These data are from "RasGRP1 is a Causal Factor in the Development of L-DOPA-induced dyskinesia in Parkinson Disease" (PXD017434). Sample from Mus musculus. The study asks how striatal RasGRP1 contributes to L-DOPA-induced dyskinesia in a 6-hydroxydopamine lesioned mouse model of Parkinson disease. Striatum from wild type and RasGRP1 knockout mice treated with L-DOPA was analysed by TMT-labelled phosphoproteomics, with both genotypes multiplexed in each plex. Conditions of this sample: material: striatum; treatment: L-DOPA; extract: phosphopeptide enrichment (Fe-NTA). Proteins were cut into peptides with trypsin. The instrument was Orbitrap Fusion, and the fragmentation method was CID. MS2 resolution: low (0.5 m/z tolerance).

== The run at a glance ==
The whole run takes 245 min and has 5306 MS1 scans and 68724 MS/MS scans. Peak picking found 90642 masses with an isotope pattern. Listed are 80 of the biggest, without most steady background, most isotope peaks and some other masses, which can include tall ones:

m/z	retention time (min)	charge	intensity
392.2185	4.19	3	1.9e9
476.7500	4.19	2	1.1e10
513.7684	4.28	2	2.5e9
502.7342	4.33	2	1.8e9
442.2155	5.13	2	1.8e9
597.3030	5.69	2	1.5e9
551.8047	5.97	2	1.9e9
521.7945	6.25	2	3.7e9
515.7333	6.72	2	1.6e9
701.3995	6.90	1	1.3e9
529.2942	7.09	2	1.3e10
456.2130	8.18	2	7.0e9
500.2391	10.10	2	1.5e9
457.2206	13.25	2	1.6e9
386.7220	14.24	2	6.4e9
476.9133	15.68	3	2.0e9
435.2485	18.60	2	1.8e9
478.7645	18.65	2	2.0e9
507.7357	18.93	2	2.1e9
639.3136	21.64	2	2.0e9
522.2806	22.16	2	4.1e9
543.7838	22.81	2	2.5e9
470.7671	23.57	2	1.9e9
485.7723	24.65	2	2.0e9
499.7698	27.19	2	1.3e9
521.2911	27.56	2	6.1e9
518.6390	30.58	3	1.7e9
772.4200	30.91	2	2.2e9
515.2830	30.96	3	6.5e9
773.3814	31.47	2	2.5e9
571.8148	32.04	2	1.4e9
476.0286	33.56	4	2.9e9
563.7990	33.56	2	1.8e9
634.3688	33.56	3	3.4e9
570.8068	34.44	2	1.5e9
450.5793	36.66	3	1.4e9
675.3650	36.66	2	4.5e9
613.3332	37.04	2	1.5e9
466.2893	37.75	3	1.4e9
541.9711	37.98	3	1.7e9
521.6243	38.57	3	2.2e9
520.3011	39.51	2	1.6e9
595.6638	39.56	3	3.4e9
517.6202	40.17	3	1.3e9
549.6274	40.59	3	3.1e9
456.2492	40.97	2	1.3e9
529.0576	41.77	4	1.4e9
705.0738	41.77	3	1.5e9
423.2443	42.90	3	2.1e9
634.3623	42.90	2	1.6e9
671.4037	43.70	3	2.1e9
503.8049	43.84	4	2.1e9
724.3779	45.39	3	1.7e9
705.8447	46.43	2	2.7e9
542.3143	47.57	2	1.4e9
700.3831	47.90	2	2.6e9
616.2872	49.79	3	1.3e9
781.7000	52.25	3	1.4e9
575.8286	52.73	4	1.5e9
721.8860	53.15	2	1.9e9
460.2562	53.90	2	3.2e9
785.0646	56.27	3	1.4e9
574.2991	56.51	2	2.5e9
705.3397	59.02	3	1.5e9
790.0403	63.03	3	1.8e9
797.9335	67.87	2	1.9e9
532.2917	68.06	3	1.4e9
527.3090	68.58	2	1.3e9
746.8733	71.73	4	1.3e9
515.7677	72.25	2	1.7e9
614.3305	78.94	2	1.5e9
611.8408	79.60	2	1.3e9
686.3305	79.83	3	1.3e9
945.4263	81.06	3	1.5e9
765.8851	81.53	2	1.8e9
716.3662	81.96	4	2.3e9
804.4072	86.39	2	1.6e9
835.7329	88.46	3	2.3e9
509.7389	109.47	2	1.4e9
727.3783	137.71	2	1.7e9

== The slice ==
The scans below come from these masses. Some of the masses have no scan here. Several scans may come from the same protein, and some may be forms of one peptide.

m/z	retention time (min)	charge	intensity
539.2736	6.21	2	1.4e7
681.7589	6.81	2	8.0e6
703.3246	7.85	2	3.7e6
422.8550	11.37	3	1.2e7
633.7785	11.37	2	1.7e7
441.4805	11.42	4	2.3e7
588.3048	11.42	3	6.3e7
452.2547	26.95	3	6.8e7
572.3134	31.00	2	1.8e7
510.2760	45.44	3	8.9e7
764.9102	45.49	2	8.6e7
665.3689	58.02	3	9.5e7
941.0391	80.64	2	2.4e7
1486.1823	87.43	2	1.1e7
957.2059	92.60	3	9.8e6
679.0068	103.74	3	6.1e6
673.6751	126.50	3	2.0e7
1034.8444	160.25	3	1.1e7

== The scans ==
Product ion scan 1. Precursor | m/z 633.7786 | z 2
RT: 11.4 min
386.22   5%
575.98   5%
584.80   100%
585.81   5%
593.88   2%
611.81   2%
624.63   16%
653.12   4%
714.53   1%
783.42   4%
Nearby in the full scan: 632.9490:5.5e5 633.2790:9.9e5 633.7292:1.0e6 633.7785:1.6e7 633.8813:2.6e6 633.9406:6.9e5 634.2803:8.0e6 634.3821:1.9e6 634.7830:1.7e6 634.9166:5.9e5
Assigned peaks:
- y3, 386.22
- b5-H3PO4, 783.42
- prec-H3PO4++, 584.80
- prec-H2O++, 624.63
Candidate: [TMT6plex]-HMSES[Phospho]PNR (confidence 0.85)

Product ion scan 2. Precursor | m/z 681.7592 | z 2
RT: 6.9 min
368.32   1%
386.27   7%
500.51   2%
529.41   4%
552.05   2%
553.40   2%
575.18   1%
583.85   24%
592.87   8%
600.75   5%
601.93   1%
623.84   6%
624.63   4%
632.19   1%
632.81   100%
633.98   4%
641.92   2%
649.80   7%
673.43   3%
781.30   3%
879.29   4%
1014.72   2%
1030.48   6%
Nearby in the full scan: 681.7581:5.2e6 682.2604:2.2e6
Assigned peaks:
- y3, 386.27
- y4, 553.40
- b5-H3PO4, 879.29
- prec-H3PO4++, 632.81
Candidate: [TMT6plex]-HM[Oxidation]S[Phospho]ES[Phospho]PNR (confidence 0.90)

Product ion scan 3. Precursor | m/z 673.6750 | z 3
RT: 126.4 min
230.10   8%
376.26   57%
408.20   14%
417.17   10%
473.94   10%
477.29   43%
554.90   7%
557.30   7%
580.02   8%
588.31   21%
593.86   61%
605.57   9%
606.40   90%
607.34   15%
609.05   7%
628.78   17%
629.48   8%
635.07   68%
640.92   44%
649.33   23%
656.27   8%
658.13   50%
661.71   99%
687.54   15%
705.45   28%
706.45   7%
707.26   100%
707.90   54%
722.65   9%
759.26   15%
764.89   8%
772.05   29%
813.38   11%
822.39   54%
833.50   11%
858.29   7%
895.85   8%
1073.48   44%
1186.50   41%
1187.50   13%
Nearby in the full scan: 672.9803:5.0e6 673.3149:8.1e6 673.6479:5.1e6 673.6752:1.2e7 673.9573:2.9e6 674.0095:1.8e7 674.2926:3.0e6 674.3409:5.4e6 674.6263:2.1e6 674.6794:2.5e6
Assigned peaks:
- y1, 376.26
- y2, 477.29
- y3, 606.40
- y4, 705.45
- y5, 833.50
- y5++, 417.17
- y6++, 473.94
- b7, 1073.48
- b8, 1186.50
- b8++, 593.86
- b9++, 658.13
- b10++, 707.26
- b11++, 772.05
- b12++, 822.39
- y3-H2O, 588.31
- b9-H3PO4++, 609.05
- b12-H2O++, 813.38
- prec-H3PO4+++, 640.92
- y3 isotope, 607.34
- y4 isotope, 706.45
- b8 isotope, 1187.50
Candidate: [TMT6plex]-METS[Phospho]VSEIQVETK[TMT6plex] (confidence 0.50) or [TMT6plex]-MET[Phospho]SVSEIQVETK[TMT6plex] (confidence 0.30) or [TMT6plex]-METSVS[Phospho]EIQVETK[TMT6plex] (confidence 0.15)
Positional isomers that this scan does not fully resolve.

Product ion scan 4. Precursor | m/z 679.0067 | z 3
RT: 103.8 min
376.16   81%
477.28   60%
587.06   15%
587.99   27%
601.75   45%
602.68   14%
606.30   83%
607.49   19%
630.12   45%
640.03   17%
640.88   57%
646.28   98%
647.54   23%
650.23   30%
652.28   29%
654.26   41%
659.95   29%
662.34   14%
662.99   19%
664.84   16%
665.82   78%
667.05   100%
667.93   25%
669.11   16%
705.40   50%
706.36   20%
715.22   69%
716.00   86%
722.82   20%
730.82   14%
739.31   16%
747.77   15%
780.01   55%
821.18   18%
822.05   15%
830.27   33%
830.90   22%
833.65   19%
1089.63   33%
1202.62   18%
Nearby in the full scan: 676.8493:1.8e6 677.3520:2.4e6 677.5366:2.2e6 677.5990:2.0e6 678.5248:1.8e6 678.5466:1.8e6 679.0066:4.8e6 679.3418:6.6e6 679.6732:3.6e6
Assigned peaks:
- y1, 376.16
- y2, 477.28
- y3, 606.30
- y4, 705.40
- b8, 1202.62
- b8++, 601.75
- b9++, 665.82
- b10++, 715.22
- b11++, 780.01
- b11-H3PO4++, 730.82
- b12++ or y12++, 830.27
- prec-H3PO4+++, 646.28
- y3 isotope, 607.49
- y4 isotope, 706.36
Candidate: [TMT6plex]-M[Oxidation]ET[Phospho]SVSEIQVETK[TMT6plex] (confidence 0.50) or [TMT6plex]-M[Oxidation]ETS[Phospho]VSEIQVETK[TMT6plex] (confidence 0.25) or [TMT6plex]-M[Oxidation]ETSVS[Phospho]EIQVETK[TMT6plex] (confidence 0.20)
Positional isomers that this scan does not fully resolve.

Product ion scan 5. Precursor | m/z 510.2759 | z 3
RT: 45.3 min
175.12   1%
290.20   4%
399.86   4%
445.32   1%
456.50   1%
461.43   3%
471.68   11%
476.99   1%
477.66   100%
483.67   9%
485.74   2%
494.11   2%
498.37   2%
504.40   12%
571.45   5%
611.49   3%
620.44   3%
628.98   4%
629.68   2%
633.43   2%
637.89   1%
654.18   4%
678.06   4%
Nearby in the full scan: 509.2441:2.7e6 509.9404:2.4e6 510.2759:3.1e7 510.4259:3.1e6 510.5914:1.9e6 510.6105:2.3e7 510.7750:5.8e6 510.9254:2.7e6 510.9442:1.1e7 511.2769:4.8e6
Assigned peaks:
- y2, 290.20
- y5, 633.43
- y8++, 471.68
- b7++, 620.44
- b8++, 678.06
- b4-H3PO4++, 399.86
- b7-H3PO4++, 571.45
- b7-H2O++, 611.49
- b8-H3PO4++, 628.98
- prec-H3PO4+++, 477.66
- prec-H2O+++, 504.40
Candidate: [TMT6plex]-K[TMT6plex]AAS[Phospho]LTEDR (confidence 0.98)

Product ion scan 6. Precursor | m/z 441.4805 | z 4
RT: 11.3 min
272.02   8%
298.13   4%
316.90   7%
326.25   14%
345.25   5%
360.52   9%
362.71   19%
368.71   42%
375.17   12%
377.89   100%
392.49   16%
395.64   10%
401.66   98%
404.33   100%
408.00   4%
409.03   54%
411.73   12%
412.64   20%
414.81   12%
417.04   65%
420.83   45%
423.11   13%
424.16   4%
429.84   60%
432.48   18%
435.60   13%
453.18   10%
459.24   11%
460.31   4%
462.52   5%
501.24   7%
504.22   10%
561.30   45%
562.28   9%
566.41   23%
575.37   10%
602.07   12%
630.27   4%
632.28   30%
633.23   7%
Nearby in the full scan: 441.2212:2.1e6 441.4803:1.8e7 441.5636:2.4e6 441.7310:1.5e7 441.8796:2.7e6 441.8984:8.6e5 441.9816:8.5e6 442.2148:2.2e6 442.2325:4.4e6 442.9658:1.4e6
Assigned peaks:
- y5, 504.22
- y6, 561.30
- y7, 632.28
- y7++, 316.90
- y9++, 429.84
- b2++, 362.71
- b5++, 566.41
- b6++, 602.07
- b6+++, 401.66
- b7++, 630.27
- b3-H3PO4++, 404.33
- b7+++ or y9-H2O++, 420.83
- b3++ or b4-H3PO4++, 453.18
- prec-H3PO4++++, 417.04
- y6 isotope, 562.28
- y7 isotope, 633.23
Candidate: [TMT6plex]-K[TMT6plex]HT[Phospho]PEAGGSGQR (confidence 0.99)

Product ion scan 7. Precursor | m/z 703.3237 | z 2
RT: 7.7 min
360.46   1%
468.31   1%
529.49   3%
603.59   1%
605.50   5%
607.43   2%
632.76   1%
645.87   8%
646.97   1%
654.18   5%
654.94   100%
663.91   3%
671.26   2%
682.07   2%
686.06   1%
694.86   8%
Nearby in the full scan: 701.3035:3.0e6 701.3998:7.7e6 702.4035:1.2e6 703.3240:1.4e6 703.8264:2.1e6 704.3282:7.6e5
Assigned peaks: none made
Candidate: [TMT6plex]-HTPEAGGS[Phospho]GQR (confidence 0.60) or [TMT6plex]-HT[Phospho]PEAGGSGQR (confidence 0.30)
Positional isomers that this scan does not fully resolve.

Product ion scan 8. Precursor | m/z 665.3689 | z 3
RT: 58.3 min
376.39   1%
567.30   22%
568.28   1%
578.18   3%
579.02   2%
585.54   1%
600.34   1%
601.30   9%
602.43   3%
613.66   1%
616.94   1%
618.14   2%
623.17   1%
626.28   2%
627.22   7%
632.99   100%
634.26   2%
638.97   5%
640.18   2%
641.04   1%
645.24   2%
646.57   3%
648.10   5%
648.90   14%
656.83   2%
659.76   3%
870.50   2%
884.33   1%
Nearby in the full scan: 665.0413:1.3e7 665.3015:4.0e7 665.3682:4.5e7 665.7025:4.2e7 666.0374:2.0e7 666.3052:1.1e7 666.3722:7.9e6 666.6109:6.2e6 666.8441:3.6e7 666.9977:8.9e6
Assigned peaks:
- y3, 601.30
- b7++, 578.18
- b4-H2O, 870.50
- prec-H3PO4+++, 632.99
- prec-H2O+++, 659.76
- y3 isotope, 602.43
Candidate: [TMT6plex]-DEK[TMT6plex]GPVAAS[Phospho]PQK[TMT6plex] (confidence 0.90)

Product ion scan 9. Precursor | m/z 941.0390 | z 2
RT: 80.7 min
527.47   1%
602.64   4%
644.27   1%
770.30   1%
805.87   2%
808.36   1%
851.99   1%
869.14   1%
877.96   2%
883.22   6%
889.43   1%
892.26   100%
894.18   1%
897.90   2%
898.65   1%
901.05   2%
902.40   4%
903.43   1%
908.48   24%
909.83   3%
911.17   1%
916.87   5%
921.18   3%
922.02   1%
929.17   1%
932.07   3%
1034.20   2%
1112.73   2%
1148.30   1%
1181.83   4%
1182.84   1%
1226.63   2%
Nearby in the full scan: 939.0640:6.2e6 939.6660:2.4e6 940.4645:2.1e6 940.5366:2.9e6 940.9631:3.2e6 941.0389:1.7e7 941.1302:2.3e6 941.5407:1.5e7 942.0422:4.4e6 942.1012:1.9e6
Assigned peaks: none made
Candidate: unidentified

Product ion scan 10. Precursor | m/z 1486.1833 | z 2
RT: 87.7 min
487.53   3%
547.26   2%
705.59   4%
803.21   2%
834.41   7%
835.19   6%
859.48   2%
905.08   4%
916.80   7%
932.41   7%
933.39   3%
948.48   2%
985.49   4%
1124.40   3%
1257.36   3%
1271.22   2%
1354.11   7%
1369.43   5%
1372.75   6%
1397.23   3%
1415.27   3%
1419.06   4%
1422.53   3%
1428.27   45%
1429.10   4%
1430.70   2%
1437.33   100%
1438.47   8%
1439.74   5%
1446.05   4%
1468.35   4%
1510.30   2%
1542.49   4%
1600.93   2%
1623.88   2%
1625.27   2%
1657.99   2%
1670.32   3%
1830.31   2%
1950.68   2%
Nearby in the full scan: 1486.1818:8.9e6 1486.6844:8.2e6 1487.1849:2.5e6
Assigned peaks:
- y4, 547.26
- y8, 859.48
- y9, 916.80
- y15, 1372.75
- y19, 1600.93
- y20, 1657.99
- b5, 803.21
- b6, 932.41
- b14, 1428.27
- b16, 1542.49
- y10-H2O, 985.49
- b3-H3PO4, 487.53
- b6-H3PO4, 834.41
- prec-H3PO4++, 1437.33
- b6 isotope, 933.39
- b14 isotope, 1429.10
Candidate: [TMT6plex]-TSS[Phospho]FAEPGGGGGGGGGGPGGSASGPGGTGGGK[TMT6plex] (confidence 0.45) or [TMT6plex]-TS[Phospho]SFAEPGGGGGGGGGGPGGSASGPGGTGGGK[TMT6plex] (confidence 0.40) or [TMT6plex]-T[Phospho]SSFAEPGGGGGGGGGGPGGSASGPGGTGGGK[TMT6plex] (confidence 0.10)
Positional isomers that this scan does not fully resolve.

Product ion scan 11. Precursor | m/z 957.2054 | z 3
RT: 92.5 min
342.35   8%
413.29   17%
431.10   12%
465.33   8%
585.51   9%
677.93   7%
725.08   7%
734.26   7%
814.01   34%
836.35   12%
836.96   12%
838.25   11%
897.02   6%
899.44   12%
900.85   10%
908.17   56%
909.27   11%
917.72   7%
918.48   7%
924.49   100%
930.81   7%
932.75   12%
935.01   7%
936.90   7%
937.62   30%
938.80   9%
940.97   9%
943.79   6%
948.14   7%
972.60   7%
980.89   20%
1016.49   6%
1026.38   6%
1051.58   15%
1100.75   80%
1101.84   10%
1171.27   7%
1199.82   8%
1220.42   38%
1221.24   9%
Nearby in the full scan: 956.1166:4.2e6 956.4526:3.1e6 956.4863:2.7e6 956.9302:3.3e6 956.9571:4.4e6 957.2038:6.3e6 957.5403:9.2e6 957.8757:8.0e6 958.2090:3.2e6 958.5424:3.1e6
Assigned peaks:
- y4++, 465.33
- y9++, 897.02
- y10++, 932.75
- y11++, 980.89
- y12++, 1016.49
- y14++, 1100.75
- y17++, 1220.42
- y17+++, 814.01
- b4, 431.10
- b9, 838.25
- y14-H3PO4++, 1051.58
- y17-H3PO4++, 1171.27
- prec-H3PO4+++, 924.49
Candidate: [Acetyl]-SETAPAAPAAPAPVEK[TMT6plex]T[Phospho]PVK[TMT6plex]K[TMT6plex] (confidence 0.90)

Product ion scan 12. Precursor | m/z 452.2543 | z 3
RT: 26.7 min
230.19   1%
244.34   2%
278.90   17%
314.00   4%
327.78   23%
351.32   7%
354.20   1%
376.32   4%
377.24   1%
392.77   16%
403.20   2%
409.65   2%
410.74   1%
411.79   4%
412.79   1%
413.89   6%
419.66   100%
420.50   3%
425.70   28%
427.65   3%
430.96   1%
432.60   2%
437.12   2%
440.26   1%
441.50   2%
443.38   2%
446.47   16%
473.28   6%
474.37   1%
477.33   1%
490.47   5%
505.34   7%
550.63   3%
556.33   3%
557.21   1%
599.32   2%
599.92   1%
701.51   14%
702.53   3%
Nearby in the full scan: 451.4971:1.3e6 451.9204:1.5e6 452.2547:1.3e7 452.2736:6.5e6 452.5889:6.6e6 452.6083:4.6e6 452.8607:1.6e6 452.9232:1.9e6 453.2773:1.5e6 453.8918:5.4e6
Assigned peaks:
- y2, 505.34
- y4, 701.51
- y4++, 351.32
- b6++, 490.47
- b3-H3PO4, 556.33
- b3-H3PO4++, 278.90
- b5++ or y5-H2O++, 425.70
- prec-H3PO4+++, 419.66
- prec-H2O+++, 446.47
- b3-H3PO4 isotope, 557.21
- y4 isotope, 702.53
Candidate: [TMT6plex]-TRS[Phospho]PVEK[TMT6plex] (confidence 0.75) or [TMT6plex]-T[Phospho]RSPVEK[TMT6plex] (confidence 0.10)
Positional isomers that this scan does not fully resolve.

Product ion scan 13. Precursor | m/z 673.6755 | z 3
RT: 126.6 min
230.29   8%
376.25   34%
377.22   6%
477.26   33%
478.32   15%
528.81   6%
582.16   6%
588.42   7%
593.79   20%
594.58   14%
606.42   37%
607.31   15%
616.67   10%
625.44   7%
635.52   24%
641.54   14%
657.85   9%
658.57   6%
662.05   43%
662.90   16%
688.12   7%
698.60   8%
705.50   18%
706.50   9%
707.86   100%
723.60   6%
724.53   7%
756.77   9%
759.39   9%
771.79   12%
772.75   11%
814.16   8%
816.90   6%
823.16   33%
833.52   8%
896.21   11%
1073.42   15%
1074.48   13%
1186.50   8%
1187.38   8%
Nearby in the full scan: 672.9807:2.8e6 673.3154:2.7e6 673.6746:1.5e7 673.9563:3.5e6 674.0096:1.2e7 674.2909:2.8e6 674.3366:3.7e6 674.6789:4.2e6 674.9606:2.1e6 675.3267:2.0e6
Assigned peaks:
- y1, 376.25
- y2, 477.26
- y3, 606.42
- y4, 705.50
- y5, 833.52
- y8++, 582.16
- b7, 1073.42
- b8, 1186.50
- b8++, 593.79
- b9++, 657.85
- b11++, 771.79
- y3-H2O, 588.42
- b5-H3PO4, 759.39
- b10-H3PO4++, 658.57
- b10-H2O++, 698.60
- y1 isotope, 377.22
- y3 isotope, 607.31
- y4 isotope, 706.50
Candidate: [TMT6plex]-METS[Phospho]VSEIQVETK[TMT6plex] (confidence 0.50) or [TMT6plex]-MET[Phospho]SVSEIQVETK[TMT6plex] (confidence 0.30) or [TMT6plex]-METSVS[Phospho]EIQVETK[TMT6plex] (confidence 0.20)
Positional isomers that this scan does not fully resolve.

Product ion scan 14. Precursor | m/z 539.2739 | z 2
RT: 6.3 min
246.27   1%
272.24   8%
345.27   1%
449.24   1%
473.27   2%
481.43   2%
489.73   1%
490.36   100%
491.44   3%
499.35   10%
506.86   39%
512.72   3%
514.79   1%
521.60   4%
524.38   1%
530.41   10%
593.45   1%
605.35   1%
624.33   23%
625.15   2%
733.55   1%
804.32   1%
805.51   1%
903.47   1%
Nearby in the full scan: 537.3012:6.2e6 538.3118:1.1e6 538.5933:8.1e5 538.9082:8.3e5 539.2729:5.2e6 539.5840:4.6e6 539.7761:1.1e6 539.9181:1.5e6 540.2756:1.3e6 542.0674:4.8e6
Assigned peaks:
- y3, 345.27
- b3, 605.35
- b6, 903.47
- b6-H3PO4, 805.51
- prec-H3PO4++, 490.36
- prec-H2O++, 530.41
Candidate: [TMT6plex]-S[Phospho]AHQVAR (confidence 0.98)

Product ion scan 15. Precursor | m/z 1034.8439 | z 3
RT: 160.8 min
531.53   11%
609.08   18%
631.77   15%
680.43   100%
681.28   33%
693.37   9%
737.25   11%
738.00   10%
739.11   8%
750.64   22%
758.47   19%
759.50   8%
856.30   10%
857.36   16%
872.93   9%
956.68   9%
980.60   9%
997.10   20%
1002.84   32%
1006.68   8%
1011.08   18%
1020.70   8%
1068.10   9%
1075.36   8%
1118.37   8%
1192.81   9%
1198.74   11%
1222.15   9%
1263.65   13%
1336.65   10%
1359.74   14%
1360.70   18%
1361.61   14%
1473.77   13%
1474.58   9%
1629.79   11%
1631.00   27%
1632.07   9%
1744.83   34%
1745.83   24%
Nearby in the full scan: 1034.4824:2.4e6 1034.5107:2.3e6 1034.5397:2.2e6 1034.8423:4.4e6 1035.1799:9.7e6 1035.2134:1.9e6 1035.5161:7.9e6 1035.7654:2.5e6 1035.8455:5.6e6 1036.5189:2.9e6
Assigned peaks: none made
Candidate: not identified

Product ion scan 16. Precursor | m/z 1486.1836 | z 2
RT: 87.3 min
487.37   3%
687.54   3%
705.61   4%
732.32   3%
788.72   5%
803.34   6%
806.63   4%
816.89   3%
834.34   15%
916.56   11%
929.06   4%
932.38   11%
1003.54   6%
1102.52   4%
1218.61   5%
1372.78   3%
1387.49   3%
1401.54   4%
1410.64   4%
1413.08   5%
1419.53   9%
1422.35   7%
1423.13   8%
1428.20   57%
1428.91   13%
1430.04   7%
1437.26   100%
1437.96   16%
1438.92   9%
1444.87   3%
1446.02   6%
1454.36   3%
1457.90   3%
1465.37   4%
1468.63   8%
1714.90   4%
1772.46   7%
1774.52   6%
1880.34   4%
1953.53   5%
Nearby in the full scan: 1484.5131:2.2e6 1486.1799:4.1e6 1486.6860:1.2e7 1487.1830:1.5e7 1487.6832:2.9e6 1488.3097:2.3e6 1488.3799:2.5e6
Assigned peaks:
- y9, 916.56
- y10, 1003.54
- y13, 1218.61
- y15, 1372.78
- y21, 1714.90
- b4, 732.32
- b5, 803.34
- b6, 932.38
- y6-H2O, 687.54
- b3-H3PO4, 487.37
- b6-H3PO4, 834.34
- b10-H3PO4, 1102.52
- b14-H2O, 1410.64
- b15-H3PO4, 1387.49
- prec-H3PO4++, 1437.26
Candidate: [TMT6plex]-TSS[Phospho]FAEPGGGGGGGGGGPGGSASGPGGTGGGK[TMT6plex] (confidence 0.40) or [TMT6plex]-TS[Phospho]SFAEPGGGGGGGGGGPGGSASGPGGTGGGK[TMT6plex] (confidence 0.40) or [TMT6plex]-T[Phospho]SSFAEPGGGGGGGGGGPGGSASGPGGTGGGK[TMT6plex] (confidence 0.10)
Positional isomers that this scan does not fully resolve.

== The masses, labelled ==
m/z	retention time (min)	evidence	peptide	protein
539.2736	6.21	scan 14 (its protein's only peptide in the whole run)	[TMT6plex]-S[Phospho]AHQVAR	Pkm (rests on one peptide)
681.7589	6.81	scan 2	[TMT6plex]-HM[Oxidation]S[Phospho]ES[Phospho]PNR	Ppig
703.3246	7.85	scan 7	[TMT6plex]-HTPEAGGS[Phospho]GQR (site uncertain)	Akap5
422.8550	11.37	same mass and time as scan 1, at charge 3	[TMT6plex]-HMSES[Phospho]PNR	Ppig
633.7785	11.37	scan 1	[TMT6plex]-HMSES[Phospho]PNR	Ppig
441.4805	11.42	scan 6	[TMT6plex]-K[TMT6plex]HT[Phospho]PEAGGSGQR	Akap5
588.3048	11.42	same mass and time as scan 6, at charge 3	[TMT6plex]-K[TMT6plex]HT[Phospho]PEAGGSGQR	Akap5
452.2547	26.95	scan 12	[TMT6plex]-TRS[Phospho]PVEK[TMT6plex] (site uncertain)	Ppig
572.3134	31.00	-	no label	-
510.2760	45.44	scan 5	[TMT6plex]-K[TMT6plex]AAS[Phospho]LTEDR	Eif4g1
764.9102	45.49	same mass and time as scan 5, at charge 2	[TMT6plex]-K[TMT6plex]AAS[Phospho]LTEDR	Eif4g1
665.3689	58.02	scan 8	[TMT6plex]-DEK[TMT6plex]GPVAAS[Phospho]PQK[TMT6plex]	Akap5
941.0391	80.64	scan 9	no label	-
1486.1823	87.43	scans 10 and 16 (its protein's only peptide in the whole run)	[TMT6plex]-TSS[Phospho]FAEPGGGGGGGGGGPGGSASGPGGTGGGK[TMT6plex] (site uncertain)	Gsk3a (rests on one peptide)
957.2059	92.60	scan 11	[Acetyl]-SETAPAAPAAPAPVEK[TMT6plex]T[Phospho]PVK[TMT6plex]K[TMT6plex]	H1-3
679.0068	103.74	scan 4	[TMT6plex]-M[Oxidation]ET[Phospho]SVSEIQVETK[TMT6plex] (site uncertain)	Akap5
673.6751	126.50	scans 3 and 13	[TMT6plex]-METS[Phospho]VSEIQVETK[TMT6plex] (site uncertain)	Akap5
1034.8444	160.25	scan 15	no label	-

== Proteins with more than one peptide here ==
- Scans 1, 2 and 12: 2 peptides of Peptidyl-prolyl cis-trans isomerase G (Ppig, A2AR02). These scans cover residues 409-416 and 712-718 of its 752 residues.
- Scans 3, 4, 6, 7, 8 and 13: 4 peptides of A-kinase anchor protein 5 (Akap5, D3YVF0). These scans cover residues 1-25 and 60-71 of its 745 residues.